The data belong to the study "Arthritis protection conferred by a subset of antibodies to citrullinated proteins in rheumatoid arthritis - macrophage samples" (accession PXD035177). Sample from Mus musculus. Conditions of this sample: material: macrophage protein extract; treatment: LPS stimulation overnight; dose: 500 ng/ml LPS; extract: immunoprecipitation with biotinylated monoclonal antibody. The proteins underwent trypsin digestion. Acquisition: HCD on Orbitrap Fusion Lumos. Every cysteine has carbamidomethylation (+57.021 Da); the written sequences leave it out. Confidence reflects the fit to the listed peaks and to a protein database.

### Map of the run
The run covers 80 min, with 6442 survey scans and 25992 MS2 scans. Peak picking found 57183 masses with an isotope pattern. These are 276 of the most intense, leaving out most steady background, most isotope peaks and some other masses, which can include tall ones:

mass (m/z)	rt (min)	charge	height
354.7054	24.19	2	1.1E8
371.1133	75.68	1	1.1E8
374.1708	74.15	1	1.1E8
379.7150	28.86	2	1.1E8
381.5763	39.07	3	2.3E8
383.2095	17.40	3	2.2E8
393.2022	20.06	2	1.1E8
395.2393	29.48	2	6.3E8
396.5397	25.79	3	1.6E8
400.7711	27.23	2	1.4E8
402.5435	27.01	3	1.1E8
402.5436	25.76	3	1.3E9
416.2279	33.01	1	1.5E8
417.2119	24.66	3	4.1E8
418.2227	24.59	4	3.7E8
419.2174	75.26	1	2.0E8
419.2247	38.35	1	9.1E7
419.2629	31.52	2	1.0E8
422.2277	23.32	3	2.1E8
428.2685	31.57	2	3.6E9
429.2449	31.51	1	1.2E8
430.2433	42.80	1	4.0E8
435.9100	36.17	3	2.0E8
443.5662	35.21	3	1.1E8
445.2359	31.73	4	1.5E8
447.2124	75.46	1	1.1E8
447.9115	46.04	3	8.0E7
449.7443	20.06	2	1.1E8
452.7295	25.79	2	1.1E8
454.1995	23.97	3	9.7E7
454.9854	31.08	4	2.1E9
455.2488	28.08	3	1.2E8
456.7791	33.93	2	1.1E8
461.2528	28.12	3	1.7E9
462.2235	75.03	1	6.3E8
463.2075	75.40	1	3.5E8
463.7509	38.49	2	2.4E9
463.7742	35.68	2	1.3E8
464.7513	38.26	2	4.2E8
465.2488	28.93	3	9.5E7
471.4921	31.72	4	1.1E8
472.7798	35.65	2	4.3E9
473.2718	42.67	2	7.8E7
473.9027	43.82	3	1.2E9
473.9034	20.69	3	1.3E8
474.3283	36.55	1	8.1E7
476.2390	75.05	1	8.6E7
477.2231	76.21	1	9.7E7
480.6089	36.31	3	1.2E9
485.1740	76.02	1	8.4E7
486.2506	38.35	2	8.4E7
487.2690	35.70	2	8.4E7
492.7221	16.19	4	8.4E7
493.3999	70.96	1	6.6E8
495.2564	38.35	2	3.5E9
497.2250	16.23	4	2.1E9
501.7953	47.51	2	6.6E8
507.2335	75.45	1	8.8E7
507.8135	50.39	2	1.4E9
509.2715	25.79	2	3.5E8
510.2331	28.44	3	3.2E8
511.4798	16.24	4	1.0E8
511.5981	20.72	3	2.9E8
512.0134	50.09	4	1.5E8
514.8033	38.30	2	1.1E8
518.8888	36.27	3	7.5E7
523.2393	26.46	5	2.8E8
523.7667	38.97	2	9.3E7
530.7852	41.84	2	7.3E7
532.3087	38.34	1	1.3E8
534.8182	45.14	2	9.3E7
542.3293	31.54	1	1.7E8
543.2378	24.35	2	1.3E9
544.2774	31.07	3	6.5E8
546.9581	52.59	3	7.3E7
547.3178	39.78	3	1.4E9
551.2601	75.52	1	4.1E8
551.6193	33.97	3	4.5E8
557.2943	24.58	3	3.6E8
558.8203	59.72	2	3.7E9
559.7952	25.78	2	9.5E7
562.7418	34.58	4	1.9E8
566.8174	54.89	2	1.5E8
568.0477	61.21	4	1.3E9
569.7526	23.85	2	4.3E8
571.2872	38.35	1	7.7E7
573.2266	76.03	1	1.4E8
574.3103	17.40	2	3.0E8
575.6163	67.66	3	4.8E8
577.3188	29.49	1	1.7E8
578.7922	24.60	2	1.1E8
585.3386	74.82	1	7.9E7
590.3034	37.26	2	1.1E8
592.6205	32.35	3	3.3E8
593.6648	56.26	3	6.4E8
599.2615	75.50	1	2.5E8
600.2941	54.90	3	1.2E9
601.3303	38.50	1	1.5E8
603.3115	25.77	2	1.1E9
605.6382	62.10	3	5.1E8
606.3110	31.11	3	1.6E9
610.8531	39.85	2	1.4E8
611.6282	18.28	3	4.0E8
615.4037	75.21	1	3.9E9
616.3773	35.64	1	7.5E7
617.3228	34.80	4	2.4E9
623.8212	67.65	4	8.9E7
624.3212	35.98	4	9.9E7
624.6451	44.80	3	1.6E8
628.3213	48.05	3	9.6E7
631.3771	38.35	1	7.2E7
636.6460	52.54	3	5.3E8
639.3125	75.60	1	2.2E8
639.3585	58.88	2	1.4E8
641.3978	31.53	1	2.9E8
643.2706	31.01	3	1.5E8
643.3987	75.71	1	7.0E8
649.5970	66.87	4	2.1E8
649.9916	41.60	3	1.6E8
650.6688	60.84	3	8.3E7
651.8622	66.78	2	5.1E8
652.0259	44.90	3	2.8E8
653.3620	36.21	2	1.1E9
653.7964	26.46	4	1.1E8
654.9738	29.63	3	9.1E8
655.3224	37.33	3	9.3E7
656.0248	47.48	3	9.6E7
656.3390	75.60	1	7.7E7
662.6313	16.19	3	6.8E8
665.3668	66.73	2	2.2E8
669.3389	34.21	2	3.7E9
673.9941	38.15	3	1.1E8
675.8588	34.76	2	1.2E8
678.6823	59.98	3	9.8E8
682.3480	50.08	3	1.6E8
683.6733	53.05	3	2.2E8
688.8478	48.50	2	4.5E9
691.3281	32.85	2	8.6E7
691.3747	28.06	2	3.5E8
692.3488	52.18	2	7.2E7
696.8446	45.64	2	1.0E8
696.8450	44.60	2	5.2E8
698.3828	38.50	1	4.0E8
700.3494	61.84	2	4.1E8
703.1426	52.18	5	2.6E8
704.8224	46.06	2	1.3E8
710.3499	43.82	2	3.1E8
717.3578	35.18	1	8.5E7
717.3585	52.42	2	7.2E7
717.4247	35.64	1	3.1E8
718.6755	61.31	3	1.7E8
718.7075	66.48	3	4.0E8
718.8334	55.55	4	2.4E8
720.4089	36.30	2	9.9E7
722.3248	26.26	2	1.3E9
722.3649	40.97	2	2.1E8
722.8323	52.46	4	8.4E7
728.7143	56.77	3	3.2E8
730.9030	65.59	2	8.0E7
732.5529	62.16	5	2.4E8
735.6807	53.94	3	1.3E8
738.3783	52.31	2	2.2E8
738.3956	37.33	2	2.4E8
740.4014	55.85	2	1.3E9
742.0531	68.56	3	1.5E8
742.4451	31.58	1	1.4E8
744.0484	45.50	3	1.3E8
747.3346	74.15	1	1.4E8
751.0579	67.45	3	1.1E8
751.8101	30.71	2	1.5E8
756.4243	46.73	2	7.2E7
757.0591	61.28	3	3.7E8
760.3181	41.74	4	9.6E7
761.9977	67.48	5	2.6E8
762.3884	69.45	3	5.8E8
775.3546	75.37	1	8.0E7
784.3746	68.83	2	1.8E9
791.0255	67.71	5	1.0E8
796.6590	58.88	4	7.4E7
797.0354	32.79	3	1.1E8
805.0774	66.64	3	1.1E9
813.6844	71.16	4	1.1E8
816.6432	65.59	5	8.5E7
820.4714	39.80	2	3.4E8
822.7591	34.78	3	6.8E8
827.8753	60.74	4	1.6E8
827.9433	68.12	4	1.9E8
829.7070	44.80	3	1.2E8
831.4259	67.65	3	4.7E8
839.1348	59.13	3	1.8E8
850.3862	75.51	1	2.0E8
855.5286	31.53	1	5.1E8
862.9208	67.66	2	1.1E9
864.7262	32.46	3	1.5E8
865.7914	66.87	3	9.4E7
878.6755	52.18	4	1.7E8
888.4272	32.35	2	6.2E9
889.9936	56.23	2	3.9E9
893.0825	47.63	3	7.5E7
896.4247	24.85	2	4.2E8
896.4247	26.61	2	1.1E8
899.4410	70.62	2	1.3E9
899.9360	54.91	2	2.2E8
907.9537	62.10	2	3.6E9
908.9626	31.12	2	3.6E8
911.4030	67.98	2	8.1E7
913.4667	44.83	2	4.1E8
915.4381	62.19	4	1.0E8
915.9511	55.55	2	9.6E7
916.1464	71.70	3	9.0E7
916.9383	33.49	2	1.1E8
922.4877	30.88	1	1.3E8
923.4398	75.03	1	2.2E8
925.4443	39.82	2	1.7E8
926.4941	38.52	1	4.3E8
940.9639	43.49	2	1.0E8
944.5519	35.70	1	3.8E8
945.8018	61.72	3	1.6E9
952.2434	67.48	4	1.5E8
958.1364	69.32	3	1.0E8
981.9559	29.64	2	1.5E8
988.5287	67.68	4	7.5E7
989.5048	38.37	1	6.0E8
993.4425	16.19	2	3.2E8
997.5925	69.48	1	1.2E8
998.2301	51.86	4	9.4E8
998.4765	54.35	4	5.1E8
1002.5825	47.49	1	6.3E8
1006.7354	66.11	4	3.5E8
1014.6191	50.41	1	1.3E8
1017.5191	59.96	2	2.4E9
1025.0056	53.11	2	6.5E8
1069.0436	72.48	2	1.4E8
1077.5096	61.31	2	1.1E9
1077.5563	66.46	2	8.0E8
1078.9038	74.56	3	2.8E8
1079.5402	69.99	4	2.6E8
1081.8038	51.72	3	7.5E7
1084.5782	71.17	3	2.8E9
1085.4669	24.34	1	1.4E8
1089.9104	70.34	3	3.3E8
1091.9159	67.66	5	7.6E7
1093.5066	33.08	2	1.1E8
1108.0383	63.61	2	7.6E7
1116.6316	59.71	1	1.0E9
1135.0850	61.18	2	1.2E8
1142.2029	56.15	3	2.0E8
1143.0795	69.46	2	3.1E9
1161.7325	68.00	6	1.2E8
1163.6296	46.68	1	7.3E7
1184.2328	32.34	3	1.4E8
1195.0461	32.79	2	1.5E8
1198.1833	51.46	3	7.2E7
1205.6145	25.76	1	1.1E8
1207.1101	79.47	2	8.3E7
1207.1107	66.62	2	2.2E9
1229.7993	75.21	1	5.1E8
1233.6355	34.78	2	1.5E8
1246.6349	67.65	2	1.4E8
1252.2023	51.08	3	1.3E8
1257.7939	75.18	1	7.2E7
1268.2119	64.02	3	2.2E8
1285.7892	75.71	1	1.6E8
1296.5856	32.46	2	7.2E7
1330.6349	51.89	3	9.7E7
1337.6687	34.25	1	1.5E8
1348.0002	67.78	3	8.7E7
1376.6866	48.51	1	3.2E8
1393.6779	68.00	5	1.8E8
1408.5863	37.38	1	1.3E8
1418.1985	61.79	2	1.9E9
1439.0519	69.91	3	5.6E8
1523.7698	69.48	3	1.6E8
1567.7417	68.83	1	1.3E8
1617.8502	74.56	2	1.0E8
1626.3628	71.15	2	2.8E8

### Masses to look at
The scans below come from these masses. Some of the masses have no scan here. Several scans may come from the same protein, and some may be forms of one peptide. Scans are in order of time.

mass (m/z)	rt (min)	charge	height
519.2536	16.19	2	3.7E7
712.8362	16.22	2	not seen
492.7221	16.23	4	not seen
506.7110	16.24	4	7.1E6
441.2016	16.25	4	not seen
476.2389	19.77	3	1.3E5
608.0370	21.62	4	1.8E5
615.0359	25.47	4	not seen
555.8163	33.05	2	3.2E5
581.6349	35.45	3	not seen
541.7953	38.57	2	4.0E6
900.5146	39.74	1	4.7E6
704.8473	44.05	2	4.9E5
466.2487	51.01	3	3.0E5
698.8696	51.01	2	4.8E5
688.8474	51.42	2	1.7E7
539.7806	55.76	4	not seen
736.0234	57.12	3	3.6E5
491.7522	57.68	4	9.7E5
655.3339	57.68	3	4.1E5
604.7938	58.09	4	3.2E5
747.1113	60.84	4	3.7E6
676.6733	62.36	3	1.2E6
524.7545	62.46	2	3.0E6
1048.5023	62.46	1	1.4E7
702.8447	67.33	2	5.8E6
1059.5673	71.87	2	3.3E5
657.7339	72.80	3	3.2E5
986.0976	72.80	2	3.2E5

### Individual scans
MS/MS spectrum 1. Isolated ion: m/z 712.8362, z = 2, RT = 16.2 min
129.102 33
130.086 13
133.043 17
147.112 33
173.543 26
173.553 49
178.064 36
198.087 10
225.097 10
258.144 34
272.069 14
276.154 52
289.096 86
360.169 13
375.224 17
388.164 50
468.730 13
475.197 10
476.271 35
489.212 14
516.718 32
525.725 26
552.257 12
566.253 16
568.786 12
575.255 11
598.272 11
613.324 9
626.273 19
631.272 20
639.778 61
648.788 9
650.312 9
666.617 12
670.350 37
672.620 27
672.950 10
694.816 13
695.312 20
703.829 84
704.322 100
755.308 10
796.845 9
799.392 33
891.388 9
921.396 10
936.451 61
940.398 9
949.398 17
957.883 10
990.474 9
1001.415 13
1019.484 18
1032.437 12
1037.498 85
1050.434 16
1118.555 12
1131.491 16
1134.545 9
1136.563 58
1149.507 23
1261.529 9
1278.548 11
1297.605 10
Ranking:
1. CQVTHEGHTVEK (fairly confident, 90%)
Annotation:
129.102,y1-H2O
130.086,y1-NH3
133.043,a1
147.112,y1
258.144,y2-H2O
272.069,b2-NH3
276.154,y2
289.096,b2
360.169,a3
375.224,y3
388.164,b3
468.730,y8²⁺
475.197,b8²⁺
476.271,y4
489.212,b4
516.718,b9-H2O²⁺
525.725,b9²⁺
566.253,b10-H2O²⁺
568.786,y10²⁺
575.255,b10²⁺
598.272,a5
613.324,y5
626.273,b5
639.778,b11²⁺
670.350,y6
703.829,precursor-H2O²⁺
704.322,precursor-NH3²⁺
755.308,b6
799.392,y7
921.396,a8
936.451,y8
949.398,b8
1019.484,y9-H2O
1032.437,b9-H2O
1037.498,y9
1050.434,b9
1118.555,y10-H2O
1131.491,b10-H2O
1136.563,y10
1149.507,b10
1261.529,b11-NH3
1278.548,b11

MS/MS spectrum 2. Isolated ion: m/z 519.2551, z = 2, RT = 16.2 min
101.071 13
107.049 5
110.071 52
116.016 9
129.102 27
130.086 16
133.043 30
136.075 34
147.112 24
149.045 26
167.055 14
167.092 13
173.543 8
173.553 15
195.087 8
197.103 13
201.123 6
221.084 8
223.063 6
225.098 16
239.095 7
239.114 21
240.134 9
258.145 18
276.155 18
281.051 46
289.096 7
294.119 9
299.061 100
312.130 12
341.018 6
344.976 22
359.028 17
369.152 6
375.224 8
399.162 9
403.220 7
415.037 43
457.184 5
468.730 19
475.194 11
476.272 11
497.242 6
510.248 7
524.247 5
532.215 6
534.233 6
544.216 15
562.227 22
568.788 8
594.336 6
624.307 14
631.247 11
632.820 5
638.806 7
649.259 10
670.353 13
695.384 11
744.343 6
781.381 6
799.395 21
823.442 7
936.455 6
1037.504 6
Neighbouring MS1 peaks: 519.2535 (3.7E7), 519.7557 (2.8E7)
Compared with scan 1, the neutral mass is about 387.16 Da lighter. Recurring here: scan 1's y1, y2, y3, y4, y6, y7, y8 and y8²⁺. Shifted by that mass: that scan's b5 to 239.114 (b2 here).
Ranking:
1. THEGHTVEK (confident, 99%)
Annotation:
110.071,imm H
129.102,y1-H2O
130.086,y1-NH3
147.112,y1
239.114,b2
258.145,y2-H2O
276.155,y2
375.224,y3
468.730,y8²⁺
476.272,y4
510.248,precursor-H2O²⁺
670.353,y6
744.343,b7-H2O
781.381,y7-H2O
799.395,y7
936.455,y8
1037.504,precursor

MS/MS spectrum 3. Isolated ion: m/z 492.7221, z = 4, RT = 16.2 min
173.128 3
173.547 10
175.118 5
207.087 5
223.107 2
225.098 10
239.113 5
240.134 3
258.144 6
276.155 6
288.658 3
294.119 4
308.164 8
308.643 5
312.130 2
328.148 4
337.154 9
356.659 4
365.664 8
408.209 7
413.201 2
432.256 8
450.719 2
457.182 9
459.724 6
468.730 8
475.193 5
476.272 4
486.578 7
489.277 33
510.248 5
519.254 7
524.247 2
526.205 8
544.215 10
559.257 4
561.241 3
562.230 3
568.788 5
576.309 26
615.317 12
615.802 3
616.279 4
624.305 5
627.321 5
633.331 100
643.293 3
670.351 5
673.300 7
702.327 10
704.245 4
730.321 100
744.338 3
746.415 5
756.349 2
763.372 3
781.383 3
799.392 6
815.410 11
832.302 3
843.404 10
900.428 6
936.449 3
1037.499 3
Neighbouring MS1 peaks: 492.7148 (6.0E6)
Ranking: unknown

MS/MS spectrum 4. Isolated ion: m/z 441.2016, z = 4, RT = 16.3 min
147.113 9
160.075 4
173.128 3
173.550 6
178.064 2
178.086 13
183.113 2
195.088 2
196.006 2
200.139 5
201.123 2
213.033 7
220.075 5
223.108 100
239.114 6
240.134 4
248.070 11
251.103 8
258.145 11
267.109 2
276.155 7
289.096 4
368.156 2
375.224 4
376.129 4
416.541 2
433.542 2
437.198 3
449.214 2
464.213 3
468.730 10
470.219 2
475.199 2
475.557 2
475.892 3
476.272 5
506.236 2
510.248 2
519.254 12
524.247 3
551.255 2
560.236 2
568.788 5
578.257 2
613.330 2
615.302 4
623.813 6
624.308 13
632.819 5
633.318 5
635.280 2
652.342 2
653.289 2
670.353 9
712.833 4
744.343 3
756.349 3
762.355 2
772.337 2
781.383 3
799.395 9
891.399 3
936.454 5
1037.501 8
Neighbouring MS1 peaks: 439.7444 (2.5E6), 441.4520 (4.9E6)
Relative to scan 1, this peptide measures about 337.12 Da heavier. The peaks in common include scan 1's y4, y5, y6, y7, y8, y8²⁺, y9 and y10²⁺.
Ranking:
1. SYSCQVTHEGHTVEK (confident, 99%)
Annotation:
147.113,y1
173.128,internal-VT-CO
183.113,internal-VT-H2O
195.088,internal-GH
201.123,internal-VT
220.075,internal-SC-CO
223.108,a2
239.114,internal-TH
248.070,internal-SC
251.103,b2
258.145,y2-H2O
267.109,internal-HE
276.155,y2
289.096,internal-CQ
368.156,internal-THE
375.224,y3
376.129,internal-SCQ
468.730,y8²⁺
475.199,internal-SCQV
475.557,y12³⁺
475.892,y12³⁺ isotope
476.272,y4
510.248,y9-H2O²⁺
519.254,y9²⁺
568.788,y10²⁺
613.330,y5
623.813,y11-H2O²⁺
624.308,y11-NH3²⁺
632.819,y11²⁺
633.318,y11²⁺ isotope
652.342,y6-H2O
670.353,y6
712.833,y12²⁺
756.349,y13²⁺
781.383,y7-H2O
799.395,y7
936.454,y8
1037.501,y9

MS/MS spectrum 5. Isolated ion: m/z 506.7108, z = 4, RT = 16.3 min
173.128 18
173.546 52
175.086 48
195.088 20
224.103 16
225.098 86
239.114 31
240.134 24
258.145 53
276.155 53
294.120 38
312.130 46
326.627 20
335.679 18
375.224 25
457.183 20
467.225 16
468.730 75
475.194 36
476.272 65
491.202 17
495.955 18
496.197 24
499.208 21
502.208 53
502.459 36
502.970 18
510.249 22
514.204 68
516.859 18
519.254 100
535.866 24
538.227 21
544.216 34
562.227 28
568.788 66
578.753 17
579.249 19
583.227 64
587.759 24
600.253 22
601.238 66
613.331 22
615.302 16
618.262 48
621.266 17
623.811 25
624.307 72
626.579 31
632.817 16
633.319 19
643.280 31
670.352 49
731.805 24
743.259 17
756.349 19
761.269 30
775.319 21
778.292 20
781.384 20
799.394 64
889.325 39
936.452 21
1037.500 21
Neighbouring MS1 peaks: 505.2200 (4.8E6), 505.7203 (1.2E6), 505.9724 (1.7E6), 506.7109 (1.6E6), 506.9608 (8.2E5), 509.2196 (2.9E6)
Ranking: not identified

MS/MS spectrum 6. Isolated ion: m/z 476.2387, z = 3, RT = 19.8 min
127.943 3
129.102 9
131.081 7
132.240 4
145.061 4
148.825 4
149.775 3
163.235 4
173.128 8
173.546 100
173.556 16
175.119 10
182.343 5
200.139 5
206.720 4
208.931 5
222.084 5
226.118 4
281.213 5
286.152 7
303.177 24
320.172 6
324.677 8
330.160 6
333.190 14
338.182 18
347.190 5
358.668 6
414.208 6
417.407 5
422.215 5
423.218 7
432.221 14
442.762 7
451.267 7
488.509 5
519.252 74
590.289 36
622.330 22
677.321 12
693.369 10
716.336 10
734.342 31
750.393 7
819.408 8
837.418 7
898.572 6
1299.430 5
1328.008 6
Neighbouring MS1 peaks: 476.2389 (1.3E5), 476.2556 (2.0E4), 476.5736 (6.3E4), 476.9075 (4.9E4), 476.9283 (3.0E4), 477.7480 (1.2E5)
Ranking:
1. SLHINGAGSASEQR (confident, 99%)
Annotation:
145.061,internal-GS
173.128,a2
175.119,y1
286.152,y2-NH3
303.177,y2
320.172,b3-H2O
330.160,y6-H2O²⁺
338.182,b3
347.190,b7²⁺
358.668,y7-H2O²⁺
414.208,y3-H2O
422.215,internal-HING
432.221,y3
451.267,b4
519.252,y4
590.289,y5
622.330,b6
677.321,y6
693.369,b7
716.336,y7-H2O
734.342,y7
750.393,b8
819.408,b9-H2O
837.418,b9

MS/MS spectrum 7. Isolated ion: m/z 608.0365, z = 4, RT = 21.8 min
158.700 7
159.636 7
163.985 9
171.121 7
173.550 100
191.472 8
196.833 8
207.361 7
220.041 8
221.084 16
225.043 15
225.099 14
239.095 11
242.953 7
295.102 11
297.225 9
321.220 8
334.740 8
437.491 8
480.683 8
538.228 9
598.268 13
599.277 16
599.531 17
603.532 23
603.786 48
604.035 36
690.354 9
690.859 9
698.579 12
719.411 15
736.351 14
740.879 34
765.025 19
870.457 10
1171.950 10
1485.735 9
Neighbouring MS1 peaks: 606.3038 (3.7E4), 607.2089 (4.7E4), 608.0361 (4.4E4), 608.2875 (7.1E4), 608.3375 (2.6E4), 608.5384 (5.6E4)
Ranking:
1. HSSYSCQVTHEGHTVEKSLSR (tentative, 60%)
2. another sequence or form (tentative, 40%)
Annotation:
225.099,b2
603.532,precursor-H2O⁴⁺
603.786,precursor-NH3⁴⁺
604.035,precursor-NH3⁴⁺ isotope
690.354,y12²⁺
690.859,y12²⁺ isotope
719.411,y6
740.879,y13²⁺

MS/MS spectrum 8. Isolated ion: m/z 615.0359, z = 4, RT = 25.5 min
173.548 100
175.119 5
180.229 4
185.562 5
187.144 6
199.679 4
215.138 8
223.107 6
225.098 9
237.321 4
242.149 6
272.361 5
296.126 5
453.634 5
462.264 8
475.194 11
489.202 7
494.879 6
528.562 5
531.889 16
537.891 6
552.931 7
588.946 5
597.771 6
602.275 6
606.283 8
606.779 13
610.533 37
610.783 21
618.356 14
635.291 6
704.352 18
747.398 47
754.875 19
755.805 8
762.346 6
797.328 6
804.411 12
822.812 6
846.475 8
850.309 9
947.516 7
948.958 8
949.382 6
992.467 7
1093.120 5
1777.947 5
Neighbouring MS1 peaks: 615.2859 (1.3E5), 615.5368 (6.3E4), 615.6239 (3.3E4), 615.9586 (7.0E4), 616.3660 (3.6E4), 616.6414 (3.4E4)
Ranking:
1. HSSYSCQVTHEGHTVEK(fo)SLSR (leaning, 70%)
2. HSSYSCQVTHEGHTVEKSLS(fo)R (doubtful, 10%)
3. HSSYSCQVTHEGHTVEKS(fo)LSR (doubtful, 10%)
The fragments leave the site open.
Annotation, taking the likeliest candidate:
175.119,y1
225.098,b2
462.264,y4
475.194,b4
537.891,b14³⁺
610.533,precursor-H2O⁴⁺
610.783,precursor-NH3⁴⁺
618.356,y5
704.352,y12²⁺
747.398,y6
754.875,y13²⁺
755.805,b13²⁺
797.328,b14-H2O²⁺
804.411,y14²⁺
846.475,y7
850.309,b7
947.516,y8
949.382,b8

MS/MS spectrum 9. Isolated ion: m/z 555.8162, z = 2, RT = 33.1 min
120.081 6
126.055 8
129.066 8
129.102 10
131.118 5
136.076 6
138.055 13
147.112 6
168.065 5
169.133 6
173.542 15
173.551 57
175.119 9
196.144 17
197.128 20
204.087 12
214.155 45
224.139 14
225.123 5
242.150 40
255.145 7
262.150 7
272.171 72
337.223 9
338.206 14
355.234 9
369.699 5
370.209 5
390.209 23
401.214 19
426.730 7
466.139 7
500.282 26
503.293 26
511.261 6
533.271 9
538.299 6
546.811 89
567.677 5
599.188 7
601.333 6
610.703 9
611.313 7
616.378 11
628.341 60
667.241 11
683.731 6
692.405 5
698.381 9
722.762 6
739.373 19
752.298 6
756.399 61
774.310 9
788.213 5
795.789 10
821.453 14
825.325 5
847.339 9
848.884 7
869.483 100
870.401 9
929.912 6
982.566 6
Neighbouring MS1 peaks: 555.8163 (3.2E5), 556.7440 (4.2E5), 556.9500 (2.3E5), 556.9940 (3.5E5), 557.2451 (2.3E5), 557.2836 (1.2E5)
Ranking:
1. QILQQVEPR (confident, 99%)
Annotation:
175.119,y1
214.155,a2
224.139,b2-H2O
225.123,b2-NH3
242.150,b2
255.145,y2-NH3
272.171,y2
337.223,b3-H2O
338.206,b3-NH3
355.234,b3
369.699,y6-H2O²⁺
370.209,internal-LQQ
401.214,y3
426.730,y7-NH3²⁺
500.282,y4
546.811,precursor-H2O²⁺
611.313,y5-NH3
628.341,y5
692.405,b6-H2O
739.373,y6-NH3
756.399,y6
821.453,b7-H2O
869.483,y7
982.566,y8

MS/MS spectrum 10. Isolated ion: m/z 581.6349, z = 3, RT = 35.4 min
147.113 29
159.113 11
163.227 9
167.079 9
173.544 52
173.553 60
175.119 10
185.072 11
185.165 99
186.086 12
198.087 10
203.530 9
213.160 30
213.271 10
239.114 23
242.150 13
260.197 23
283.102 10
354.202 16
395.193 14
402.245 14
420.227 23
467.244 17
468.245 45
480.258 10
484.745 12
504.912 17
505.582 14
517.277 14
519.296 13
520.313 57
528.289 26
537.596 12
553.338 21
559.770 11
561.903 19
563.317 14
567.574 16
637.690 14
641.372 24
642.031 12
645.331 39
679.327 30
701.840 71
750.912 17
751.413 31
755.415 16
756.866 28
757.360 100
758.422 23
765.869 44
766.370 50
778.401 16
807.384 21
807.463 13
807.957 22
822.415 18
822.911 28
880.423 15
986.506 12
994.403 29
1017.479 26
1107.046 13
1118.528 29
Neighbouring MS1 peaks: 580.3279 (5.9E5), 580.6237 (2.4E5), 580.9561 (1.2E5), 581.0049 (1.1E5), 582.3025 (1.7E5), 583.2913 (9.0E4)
Ranking:
1. VLQGNITHCAEPYIK (confident, 99%)
Annotation:
147.113,y1
185.165,a2
213.160,b2
260.197,y2
520.313,y4
559.770,y9²⁺
701.840,y12²⁺
756.866,y13-H2O²⁺
757.360,y13-NH3²⁺
765.869,y13²⁺
766.370,y13²⁺ isotope
822.415,y14²⁺
822.911,y14²⁺ isotope
880.423,y7
1017.479,y8
1118.528,y9

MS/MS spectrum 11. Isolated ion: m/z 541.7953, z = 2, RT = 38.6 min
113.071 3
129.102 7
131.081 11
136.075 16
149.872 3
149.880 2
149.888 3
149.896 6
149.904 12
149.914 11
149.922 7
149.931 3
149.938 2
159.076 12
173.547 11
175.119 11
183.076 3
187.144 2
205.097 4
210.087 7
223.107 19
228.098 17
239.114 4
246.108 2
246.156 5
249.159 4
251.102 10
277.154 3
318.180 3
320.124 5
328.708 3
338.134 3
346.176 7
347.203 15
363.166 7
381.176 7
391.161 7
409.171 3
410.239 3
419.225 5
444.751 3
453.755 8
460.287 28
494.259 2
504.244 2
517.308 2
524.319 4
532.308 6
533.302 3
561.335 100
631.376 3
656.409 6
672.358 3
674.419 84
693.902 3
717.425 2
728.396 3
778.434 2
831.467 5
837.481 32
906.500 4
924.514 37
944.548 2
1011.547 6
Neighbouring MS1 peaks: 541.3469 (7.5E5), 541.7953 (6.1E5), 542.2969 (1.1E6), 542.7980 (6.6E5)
Ranking:
1. ASSYLTLTAR (confident, 99%)
Annotation:
131.081,a2
136.075,imm Y
159.076,b2
175.119,y1
223.107,internal-SY-CO
228.098,b3-H2O
246.108,b3
246.156,y2
249.159,internal-YL-CO
251.102,internal-SY
277.154,internal-YL
320.124,internal-SSY-H2O
328.708,y6-H2O²⁺
338.134,internal-SSY
347.203,y3
381.176,a4
391.161,b4-H2O
409.171,b4
410.239,y7-H2O²⁺
453.755,y8-H2O²⁺
460.287,y4
504.244,b5-H2O
561.335,y5
656.409,y6-H2O
674.419,y6
837.481,y7
906.500,y8-H2O
924.514,y8
1011.547,y9

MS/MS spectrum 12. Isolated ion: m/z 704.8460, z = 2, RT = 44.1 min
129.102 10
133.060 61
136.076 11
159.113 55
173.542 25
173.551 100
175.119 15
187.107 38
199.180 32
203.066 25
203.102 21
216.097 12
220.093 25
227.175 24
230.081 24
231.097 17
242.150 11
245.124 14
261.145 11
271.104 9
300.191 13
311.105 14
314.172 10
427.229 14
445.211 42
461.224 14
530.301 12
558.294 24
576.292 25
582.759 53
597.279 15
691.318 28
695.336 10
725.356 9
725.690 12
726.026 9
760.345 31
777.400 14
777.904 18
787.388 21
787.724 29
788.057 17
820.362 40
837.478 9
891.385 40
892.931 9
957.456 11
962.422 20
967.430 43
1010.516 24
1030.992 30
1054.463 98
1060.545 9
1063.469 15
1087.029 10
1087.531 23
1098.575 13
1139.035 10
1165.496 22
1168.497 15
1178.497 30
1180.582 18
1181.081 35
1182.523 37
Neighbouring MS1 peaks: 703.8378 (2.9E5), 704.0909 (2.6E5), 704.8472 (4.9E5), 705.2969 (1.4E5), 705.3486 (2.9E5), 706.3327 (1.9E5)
Ranking:
1. LLQSFEDQCLR (confident, 99%)
Annotation:
175.119,y1
199.180,a2
227.175,b2
576.292,y4
582.759,y9-H2O²⁺
691.318,y5
820.362,y6
967.430,y7
1054.463,y8
1165.496,y9-NH3
1182.523,y9

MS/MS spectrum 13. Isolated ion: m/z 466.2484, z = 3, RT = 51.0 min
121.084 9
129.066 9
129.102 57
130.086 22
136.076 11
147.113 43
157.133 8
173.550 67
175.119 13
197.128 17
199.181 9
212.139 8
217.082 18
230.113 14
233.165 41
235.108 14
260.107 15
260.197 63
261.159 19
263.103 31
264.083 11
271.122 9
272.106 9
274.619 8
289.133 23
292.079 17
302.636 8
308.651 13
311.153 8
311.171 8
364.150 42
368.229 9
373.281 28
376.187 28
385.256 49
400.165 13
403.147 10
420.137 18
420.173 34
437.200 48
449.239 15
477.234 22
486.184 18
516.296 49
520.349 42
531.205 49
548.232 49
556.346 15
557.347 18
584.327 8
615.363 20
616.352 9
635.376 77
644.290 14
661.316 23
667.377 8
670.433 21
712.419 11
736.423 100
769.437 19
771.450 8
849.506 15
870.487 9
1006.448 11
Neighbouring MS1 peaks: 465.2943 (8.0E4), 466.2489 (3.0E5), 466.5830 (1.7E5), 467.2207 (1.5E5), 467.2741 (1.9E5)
Ranking:
1. KCMQLTDFILK (confident, 99%)
Annotation:
129.102,y1-H2O
130.086,y1-NH3
147.113,y1
217.082,internal-TD
233.165,internal-FI-CO
235.108,internal-DF-CO
260.107,internal-MQ
260.197,y2
261.159,internal-FI
263.103,internal-DF
264.083,internal-CM-CO
271.122,b2-H2O
272.106,b2-NH3
274.619,b4²⁺
289.133,b2
292.079,internal-CM
364.150,internal-TDF
373.281,y3
376.187,internal-DFI
403.147,b3-NH3
420.137,internal-CMQ
420.173,b3
477.234,internal-LTDF
520.349,y4
531.205,b4-NH3
548.232,b4
635.376,y5
644.290,b5-NH3
661.316,b5
736.423,y6
849.506,y7
1006.448,b8-H2O

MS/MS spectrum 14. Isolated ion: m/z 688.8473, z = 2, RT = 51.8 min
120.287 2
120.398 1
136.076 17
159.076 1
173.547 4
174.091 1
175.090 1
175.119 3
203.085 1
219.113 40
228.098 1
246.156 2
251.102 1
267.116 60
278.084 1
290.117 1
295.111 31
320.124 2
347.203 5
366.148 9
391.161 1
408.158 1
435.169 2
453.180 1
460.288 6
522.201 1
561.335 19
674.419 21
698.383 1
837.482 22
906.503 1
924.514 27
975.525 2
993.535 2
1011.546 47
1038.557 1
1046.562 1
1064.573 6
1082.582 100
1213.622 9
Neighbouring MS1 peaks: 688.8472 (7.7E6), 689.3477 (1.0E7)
Relative to scan 11, this peptide measures about 294.10 Da heavier. Recurring here: that scan's y2, y3, y4, y5, y6, y7, y8 and y9. Moved by the same mass: scan 11's b2 to 453.180 (b4 here).
Ranking:
1. YMASSYLTLTAR (confident, 99%)
Annotation:
136.076,imm Y
159.076,internal-AS
175.090,internal-MA-CO
175.119,y1
203.085,internal-MA
246.156,y2
251.102,internal-SY
267.116,a2
290.117,internal-MAS
295.111,b2
347.203,y3
366.148,b3
435.169,b4-H2O
453.180,b4
460.288,y4
522.201,b5-H2O
561.335,y5
674.419,y6
837.482,y7
906.503,y8-H2O
924.514,y8
993.535,y9-H2O
1011.546,y9
1064.573,y10-H2O
1082.582,y10
1213.622,y11

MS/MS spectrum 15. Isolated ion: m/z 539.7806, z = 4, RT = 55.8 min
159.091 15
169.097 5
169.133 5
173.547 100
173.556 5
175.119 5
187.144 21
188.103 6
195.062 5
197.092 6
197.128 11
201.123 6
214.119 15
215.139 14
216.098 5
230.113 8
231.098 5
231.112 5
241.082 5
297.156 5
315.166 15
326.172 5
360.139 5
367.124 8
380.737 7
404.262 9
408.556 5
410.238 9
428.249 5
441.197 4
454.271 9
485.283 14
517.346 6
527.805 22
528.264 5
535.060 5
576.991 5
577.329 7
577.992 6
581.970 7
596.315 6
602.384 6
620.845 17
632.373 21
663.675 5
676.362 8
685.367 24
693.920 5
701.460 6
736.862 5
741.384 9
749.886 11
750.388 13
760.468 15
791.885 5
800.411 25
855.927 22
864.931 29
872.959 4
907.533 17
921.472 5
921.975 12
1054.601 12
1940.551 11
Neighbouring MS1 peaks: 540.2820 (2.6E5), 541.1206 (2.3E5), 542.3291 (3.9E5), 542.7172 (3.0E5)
Ranking:
1. VNTLETEEWFFKDITRK (confident, 99%)
Annotation:
159.091,imm W
187.144,internal-TL-CO
188.103,internal-NT-CO
197.092,b2-NH3
197.128,internal-TL-H2O
214.119,b2
215.139,internal-TL
216.098,internal-NT
231.098,internal-ET
297.156,b3-H2O
315.166,b3
360.139,internal-ETE
380.737,y6²⁺
404.262,y3
410.238,b4-H2O
428.249,b4
454.271,y7²⁺
517.346,y4
527.805,y8²⁺
620.845,y9²⁺
632.373,y5
676.362,y10-H2O²⁺
685.367,y10²⁺
749.886,y11²⁺
750.388,y11²⁺ isotope
760.468,y6
800.411,y12²⁺
855.927,y13-H2O²⁺
864.931,y13²⁺
907.533,y7
921.472,y14²⁺
1054.601,y8

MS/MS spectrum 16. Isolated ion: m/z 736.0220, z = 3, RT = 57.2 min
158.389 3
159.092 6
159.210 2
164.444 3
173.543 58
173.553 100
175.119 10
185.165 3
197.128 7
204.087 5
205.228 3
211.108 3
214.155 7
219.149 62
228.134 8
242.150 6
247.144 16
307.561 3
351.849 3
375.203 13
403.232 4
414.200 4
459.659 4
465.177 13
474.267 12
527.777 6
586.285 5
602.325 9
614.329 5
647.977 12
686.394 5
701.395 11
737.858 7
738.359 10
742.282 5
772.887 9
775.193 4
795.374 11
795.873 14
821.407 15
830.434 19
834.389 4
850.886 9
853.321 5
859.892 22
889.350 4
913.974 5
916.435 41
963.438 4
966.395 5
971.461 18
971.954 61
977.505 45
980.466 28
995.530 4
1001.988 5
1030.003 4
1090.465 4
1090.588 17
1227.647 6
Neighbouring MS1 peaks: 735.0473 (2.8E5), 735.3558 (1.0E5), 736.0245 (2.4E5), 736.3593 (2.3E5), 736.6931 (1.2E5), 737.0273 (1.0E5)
Ranking:
1. FVQLEDCSHIFEVQALDR (confident, 99%)
Annotation:
175.119,y1
214.155,internal-QL-CO
219.149,a2
228.134,internal-VQ
242.150,internal-QL
247.144,b2
375.203,b3
403.232,y3
474.267,y4
602.325,y5
614.329,y10²⁺
701.395,y6
737.858,y12²⁺
738.359,y12²⁺ isotope
795.374,y13²⁺
795.873,y13²⁺ isotope
830.434,y7
850.886,y14-H2O²⁺
859.892,y14²⁺
916.435,y15²⁺
971.461,y16-H2O²⁺
971.954,y16-NH3²⁺
977.505,y8
980.466,y16²⁺
1030.003,y17²⁺
1090.588,y9
1227.647,y10

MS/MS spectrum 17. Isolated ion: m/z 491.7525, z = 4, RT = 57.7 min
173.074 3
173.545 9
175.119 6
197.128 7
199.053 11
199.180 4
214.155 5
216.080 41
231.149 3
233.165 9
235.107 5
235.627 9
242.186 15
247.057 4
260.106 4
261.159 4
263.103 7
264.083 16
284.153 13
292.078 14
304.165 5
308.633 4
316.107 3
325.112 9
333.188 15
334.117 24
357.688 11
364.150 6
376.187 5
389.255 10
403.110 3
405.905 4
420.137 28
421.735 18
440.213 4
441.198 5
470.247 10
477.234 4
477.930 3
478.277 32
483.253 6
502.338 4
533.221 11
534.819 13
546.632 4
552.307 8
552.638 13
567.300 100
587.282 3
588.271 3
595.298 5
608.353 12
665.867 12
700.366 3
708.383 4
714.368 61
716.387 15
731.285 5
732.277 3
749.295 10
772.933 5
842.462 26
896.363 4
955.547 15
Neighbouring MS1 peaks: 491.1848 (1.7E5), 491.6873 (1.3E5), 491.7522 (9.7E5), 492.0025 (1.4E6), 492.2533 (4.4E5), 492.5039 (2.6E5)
Ranking:
1. CMQLTDFILKFPHSAR (confident, 99%)
Annotation:
175.119,y1
233.165,internal-FI-CO
235.107,internal-DF-CO
235.627,y4²⁺
242.186,internal-LK
260.106,internal-MQ
261.159,internal-FI
263.103,internal-DF
264.083,a2
284.153,y5²⁺
292.078,b2
333.188,y3
357.688,y6²⁺
364.150,internal-TDF
376.187,internal-DFI
389.255,internal-LKF
403.110,b3-NH3
405.905,y10³⁺
420.137,b3
421.735,y7²⁺
470.247,y4
477.234,internal-LTDF
477.930,y12³⁺
478.277,y8²⁺
502.338,internal-FILK
533.221,b4
534.819,y9²⁺
567.300,y5
608.353,y10²⁺
665.867,y11²⁺
714.368,y6
716.387,y12²⁺
731.285,b6-H2O
749.295,b6
772.933,y13²⁺
842.462,y7
896.363,b7
955.547,y8

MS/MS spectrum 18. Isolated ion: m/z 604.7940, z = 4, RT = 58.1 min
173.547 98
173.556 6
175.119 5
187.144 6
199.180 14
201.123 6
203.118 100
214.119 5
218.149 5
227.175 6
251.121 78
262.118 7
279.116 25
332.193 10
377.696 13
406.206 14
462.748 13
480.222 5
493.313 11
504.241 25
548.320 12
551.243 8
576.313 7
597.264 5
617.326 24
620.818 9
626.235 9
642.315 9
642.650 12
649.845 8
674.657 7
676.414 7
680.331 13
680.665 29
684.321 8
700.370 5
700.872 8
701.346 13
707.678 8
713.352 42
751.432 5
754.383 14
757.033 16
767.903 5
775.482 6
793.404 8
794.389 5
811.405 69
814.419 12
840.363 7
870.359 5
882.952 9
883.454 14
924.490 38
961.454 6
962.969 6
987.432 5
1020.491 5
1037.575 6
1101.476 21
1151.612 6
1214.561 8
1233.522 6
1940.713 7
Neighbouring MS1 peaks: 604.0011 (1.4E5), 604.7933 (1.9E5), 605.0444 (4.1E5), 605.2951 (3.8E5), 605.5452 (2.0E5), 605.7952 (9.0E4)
Ranking:
1. FMVNCHDLTFNILGHIGDNAK (confident, 99%)
Annotation:
199.180,internal-IL-CO
201.123,y2-NH3
214.119,internal-VN
218.149,y2
227.175,internal-IL
251.121,a2
262.118,internal-FN
279.116,b2
332.193,y3
377.696,y7²⁺
406.206,y8²⁺
462.748,y9²⁺
504.241,y5
576.313,y11²⁺
617.326,y6
642.315,y17³⁺
642.650,y17³⁺ isotope
649.845,y12²⁺
680.331,y18³⁺
680.665,y18³⁺ isotope
700.370,y13²⁺
713.352,y19³⁺
754.383,y7
757.033,y20³⁺
811.405,y8
814.419,y15²⁺
882.952,y16²⁺
883.454,y16²⁺ isotope
924.490,y9
962.969,y17²⁺
1037.575,y10
1151.612,y11

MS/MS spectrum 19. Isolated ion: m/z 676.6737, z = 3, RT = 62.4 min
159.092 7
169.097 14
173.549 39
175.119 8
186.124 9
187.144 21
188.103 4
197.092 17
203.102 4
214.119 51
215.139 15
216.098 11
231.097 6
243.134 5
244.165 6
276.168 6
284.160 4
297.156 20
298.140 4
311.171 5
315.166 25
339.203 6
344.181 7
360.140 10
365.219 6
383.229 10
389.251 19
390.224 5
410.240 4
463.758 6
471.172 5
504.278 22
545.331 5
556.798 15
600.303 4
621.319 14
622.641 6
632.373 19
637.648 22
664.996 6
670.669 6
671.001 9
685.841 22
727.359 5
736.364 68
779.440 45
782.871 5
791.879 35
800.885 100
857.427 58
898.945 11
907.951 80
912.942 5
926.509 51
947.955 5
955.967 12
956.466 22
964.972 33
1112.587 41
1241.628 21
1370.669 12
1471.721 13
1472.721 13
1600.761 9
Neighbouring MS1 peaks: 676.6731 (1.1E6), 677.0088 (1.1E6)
Against scan 15, this peptide measures about 128.09 Da lighter. Recurring here: that scan's b2 and b3. Shifted by that mass: that scan's y3 to 276.168 (y2 here), y4 to 389.251 (y3 here), y5 to 504.278 (y4 here), y6 to 632.373 (y5 here), y7 to 779.440 (y6 here).
Ranking:
1. VNTLETEEWFFKDITR (confident, 99%)
Annotation:
159.092,imm W
175.119,y1
186.124,a2
187.144,internal-TL-CO
188.103,internal-NT-CO
197.092,b2-NH3
203.102,internal-ET-CO
214.119,b2
215.139,internal-TL
216.098,internal-NT
231.097,internal-ET
243.134,internal-LE
276.168,y2
297.156,b3-H2O
298.140,b3-NH3
315.166,b3
344.181,internal-TLE
360.140,internal-ETE
389.251,y3
390.224,y6²⁺
410.240,b4-H2O
463.758,y7²⁺
504.278,y4
556.798,y8²⁺
621.319,y9²⁺
632.373,y5
670.669,precursor-H2O³⁺
671.001,precursor-NH3³⁺
685.841,y10²⁺
727.359,y11-H2O²⁺
736.364,y11²⁺
779.440,y6
791.879,y12-H2O²⁺
800.885,y12²⁺
857.427,y13²⁺
898.945,y14-H2O²⁺
907.951,y14²⁺
926.509,y7
955.967,y15-H2O²⁺
956.466,y15-NH3²⁺
964.972,y15²⁺
1112.587,y8
1241.628,y9
1370.669,y10
1471.721,y11
1472.721,y11 isotope
1600.761,y12

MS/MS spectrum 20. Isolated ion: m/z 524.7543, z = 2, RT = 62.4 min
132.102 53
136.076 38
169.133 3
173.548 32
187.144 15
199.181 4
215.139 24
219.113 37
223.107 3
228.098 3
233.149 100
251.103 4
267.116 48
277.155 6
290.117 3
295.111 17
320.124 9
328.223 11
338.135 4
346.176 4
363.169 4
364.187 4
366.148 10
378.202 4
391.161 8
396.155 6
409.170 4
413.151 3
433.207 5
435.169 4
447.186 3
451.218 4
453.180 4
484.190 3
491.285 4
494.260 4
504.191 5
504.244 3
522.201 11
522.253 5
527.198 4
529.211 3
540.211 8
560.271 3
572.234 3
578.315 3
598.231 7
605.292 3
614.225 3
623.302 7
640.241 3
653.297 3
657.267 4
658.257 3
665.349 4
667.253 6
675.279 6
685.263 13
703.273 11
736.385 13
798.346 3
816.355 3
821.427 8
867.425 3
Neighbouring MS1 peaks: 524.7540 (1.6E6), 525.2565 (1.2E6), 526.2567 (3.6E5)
Compared with scan 14, this peptide measures about 328.19 Da lighter. Recurring here: that scan's b2, b3 and b4. Shifted by that mass: scan 14's y4 to 132.102 (y1 here), y5 to 233.149 (y2 here).
Ranking:
1. YMASSYLTL (confident, 99%)
Annotation:
132.102,y1
136.076,imm Y
215.139,y2-H2O
223.107,internal-SY-CO
233.149,y2
251.103,internal-SY
267.116,a2
277.155,internal-YL
290.117,internal-MAS
295.111,b2
320.124,internal-SSY-H2O
328.223,y3-H2O
338.135,internal-SSY
346.176,internal-SYL-H2O
364.187,internal-SYL
366.148,b3
378.202,internal-YLT
409.170,internal-ASSY
435.169,b4-H2O
451.218,internal-SSYL
453.180,b4
491.285,y4-H2O
522.201,b5-H2O
540.211,b5
578.315,y5-H2O
665.349,y6-H2O
675.279,a6
685.263,b6-H2O
703.273,b6
736.385,y7-H2O
798.346,b7-H2O
816.355,b7
867.425,y8-H2O

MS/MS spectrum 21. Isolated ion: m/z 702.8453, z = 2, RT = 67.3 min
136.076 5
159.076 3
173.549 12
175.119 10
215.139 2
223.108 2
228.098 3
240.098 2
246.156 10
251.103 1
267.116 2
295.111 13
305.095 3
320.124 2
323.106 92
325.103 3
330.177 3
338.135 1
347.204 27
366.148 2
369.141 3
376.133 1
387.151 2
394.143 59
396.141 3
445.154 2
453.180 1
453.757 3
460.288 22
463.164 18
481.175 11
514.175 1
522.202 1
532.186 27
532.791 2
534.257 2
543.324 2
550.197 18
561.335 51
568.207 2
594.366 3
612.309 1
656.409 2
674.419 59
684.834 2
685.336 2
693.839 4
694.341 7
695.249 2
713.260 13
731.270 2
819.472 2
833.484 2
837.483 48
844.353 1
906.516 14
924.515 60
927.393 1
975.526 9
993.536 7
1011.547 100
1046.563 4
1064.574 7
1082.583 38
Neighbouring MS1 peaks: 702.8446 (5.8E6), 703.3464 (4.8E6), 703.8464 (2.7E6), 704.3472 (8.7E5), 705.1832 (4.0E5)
Compared with scan 14, the neutral mass is about 28.00 Da heavier. Recurring here: that scan's y3, y4, y5, y6, y7, y8, y9 and y10. Shifted by that mass: scan 14's b2 to 323.106, b3 to 394.143, b4 to 481.175.
Ranking:
1. (fo)-YMASSYLTLTAR (fairly confident, 85%)
2. another sequence or form (doubtful, 15%)
Annotation:
136.076,imm Y
159.076,internal-AS
175.119,y1
215.139,internal-LT
223.108,internal-SY-CO
246.156,y2
251.103,internal-SY
295.111,a2
305.095,b2-H2O
320.124,internal-SSY-H2O
323.106,b2
330.177,y3-NH3
338.135,internal-SSY
347.204,y3
366.148,a3
376.133,b3-H2O
394.143,b3
453.180,a4
453.757,y8-H2O²⁺
460.288,y4
463.164,b4-H2O
481.175,b4
532.791,y10-H2O²⁺
543.324,y5-H2O
550.197,b5-H2O
561.335,y5
568.207,b5
656.409,y6-H2O
674.419,y6
693.839,precursor-H2O²⁺
694.341,precursor-H2O²⁺ isotope
713.260,b6-H2O
731.270,b6
819.472,y7-H2O
837.483,y7
844.353,b7
924.515,y8
927.393,b8-H2O
993.536,y9-H2O
1011.547,y9
1064.574,y10-H2O
1082.583,y10

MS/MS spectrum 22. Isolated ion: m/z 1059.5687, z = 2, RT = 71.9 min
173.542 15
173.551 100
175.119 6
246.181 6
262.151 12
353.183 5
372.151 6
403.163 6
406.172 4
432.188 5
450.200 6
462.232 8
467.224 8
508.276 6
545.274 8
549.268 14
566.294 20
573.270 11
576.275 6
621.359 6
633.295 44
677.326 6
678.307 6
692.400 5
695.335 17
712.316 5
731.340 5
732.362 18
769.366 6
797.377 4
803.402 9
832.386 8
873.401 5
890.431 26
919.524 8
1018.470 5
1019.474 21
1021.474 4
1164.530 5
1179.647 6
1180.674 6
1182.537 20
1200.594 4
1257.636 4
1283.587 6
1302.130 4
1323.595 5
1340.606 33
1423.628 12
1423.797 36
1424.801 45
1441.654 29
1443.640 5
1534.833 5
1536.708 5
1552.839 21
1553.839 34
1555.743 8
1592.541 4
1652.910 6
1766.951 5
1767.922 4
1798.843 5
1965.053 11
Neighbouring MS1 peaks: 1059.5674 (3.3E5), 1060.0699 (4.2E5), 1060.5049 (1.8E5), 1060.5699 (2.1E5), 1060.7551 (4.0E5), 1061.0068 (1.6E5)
Ranking:
1. GPPTNVEPFFINLALFDVK (confident, 99%)
Annotation:
246.181,y2
353.183,b4
450.200,b5-NH3
467.224,b5
508.276,y4
549.268,b6-NH3
566.294,b6
621.359,y5
677.326,b7-H2O
678.307,b7-NH3
692.400,y6
695.335,b7
919.524,y8
1423.797,y12
1424.801,y12 isotope
1534.833,y13-H2O
1552.839,y13
1553.839,y13 isotope

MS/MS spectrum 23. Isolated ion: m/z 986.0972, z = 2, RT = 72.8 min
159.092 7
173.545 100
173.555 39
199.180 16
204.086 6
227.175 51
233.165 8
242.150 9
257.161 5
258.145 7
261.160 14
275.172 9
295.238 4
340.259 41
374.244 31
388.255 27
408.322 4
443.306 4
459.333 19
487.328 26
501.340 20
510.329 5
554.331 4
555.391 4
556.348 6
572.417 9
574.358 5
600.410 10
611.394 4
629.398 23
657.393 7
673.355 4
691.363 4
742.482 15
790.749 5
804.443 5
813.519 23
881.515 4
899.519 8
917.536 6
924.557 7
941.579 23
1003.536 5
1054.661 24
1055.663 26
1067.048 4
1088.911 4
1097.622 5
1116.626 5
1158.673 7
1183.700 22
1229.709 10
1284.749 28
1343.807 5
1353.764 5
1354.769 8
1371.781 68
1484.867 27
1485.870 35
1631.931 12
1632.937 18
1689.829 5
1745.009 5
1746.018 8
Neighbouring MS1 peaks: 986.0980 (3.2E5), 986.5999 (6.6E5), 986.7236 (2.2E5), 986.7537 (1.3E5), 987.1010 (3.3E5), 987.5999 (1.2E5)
Ranking:
1. LLLFLSTELQALQILQK (confident, 99%)
Annotation:
199.180,a2
227.175,b2
233.165,internal-LF-CO
242.150,internal-LQ
257.161,y2-H2O
258.145,y2-NH3
261.160,internal-LF
275.172,y2
340.259,b3
374.244,internal-LLF
388.255,y3
459.333,a4
487.328,b4
501.340,y4
572.417,a5
600.410,b5
629.398,y5
742.482,y6
813.519,y7
899.519,b8-H2O
917.536,b8
924.557,y8-NH3
941.579,y8
1054.661,y9
1055.663,y9 isotope
1158.673,b10
1183.700,y10
1229.709,b11
1284.749,y11
1353.764,y12-H2O
1354.769,y12-NH3
1371.781,y12
1484.867,y13
1485.870,y13 isotope
1631.931,y14
1632.937,y14 isotope
1745.009,y15
1746.018,y15 isotope

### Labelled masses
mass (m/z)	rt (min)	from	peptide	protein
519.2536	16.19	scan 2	THEGHTVEK	Ig lambda-1 chain C region (P01843)
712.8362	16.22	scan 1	CQVTHEGHTVEK	Ig lambda-1 chain C region (P01843)
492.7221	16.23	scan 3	unlabelled	-
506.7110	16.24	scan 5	unlabelled	-
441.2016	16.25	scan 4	SYSCQVTHEGHTVEK	Ig lambda-1 chain C region (P01843)
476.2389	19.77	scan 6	SLHINGAGSASEQR	Stk10
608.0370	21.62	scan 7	HSSYSCQVTHEGHTVEKSLSR (uncertain)	Ig lambda-1 chain C region (P01843), if the peptide is right
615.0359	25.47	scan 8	HSSYSCQVTHEGHTVEK(fo)SLSR (site uncertain)	Ig lambda-1 chain C region (P01843)
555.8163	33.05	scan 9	QILQQVEPR	Znfx1
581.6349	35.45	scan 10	VLQGNITHCAEPYIK	Dock11
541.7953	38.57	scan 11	ASSYLTLTAR	Ig lambda-1 chain C region (P01843)
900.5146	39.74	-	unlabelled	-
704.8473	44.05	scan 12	LLQSFEDQCLR	Znfx1
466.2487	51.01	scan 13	KCMQLTDFILK	Rpl14
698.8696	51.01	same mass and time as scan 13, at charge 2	KCMQLTDFILK	Rpl14
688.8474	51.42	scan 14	YMASSYLTLTAR	Ig lambda-1 chain C region (P01843)
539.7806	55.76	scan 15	VNTLETEEWFFKDITRK	Lyn
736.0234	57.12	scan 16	FVQLEDCSHIFEVQALDR	Znfx1
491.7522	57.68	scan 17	CMQLTDFILKFPHSAR	Rpl14
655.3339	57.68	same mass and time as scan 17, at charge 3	CMQLTDFILKFPHSAR	Rpl14
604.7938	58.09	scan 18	FMVNCHDLTFNILGHIGDNAK	Dock11
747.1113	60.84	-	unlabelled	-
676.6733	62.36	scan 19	VNTLETEEWFFKDITR	Lyn
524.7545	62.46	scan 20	YMASSYLTL	Ig lambda-1 chain C region (P01843)
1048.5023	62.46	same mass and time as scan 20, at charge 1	YMASSYLTL	Ig lambda-1 chain C region (P01843)
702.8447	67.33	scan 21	(fo)-YMASSYLTLTAR	Ig lambda-1 chain C region (P01843)
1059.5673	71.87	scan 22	GPPTNVEPFFINLALFDVK	Dock11
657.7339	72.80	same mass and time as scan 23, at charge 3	LLLFLSTELQALQILQK	Fam98b
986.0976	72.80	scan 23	LLLFLSTELQALQILQK	Fam98b

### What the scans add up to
- Scans 1, 2, 4, 8, 11, 14, 20 and 21: 7 peptides of Ig lambda-1 chain C region (P01843). These scans cover residues 65-76 and 81-101 of its 105 residues. Scan 7 may belong here too.
- Scans 9, 12 and 16: 3 peptides of NFX1-type zinc finger-containing protein 1 (Znfx1, Q8R151). These scans cover residues 384-394, 986-994 and 1577-1594 of its 1909 residues.
- Scans 10, 18 and 22: 3 peptides of Dedicator of cytokinesis protein 11 (Dock11, A2AF47). These scans cover residues 367-406 and 484-498 of its 2073 residues.
- Scans 13 and 17: 2 peptides of Large ribosomal subunit protein eL14 (Rpl14, Q9CR57). These scans cover residues 53-69 of its 217 residues.
- Scans 15 and 19: 2 peptides of Tyrosine-protein kinase Lyn (Lyn, P25911). These scans cover residues 121-137 of its 512 residues.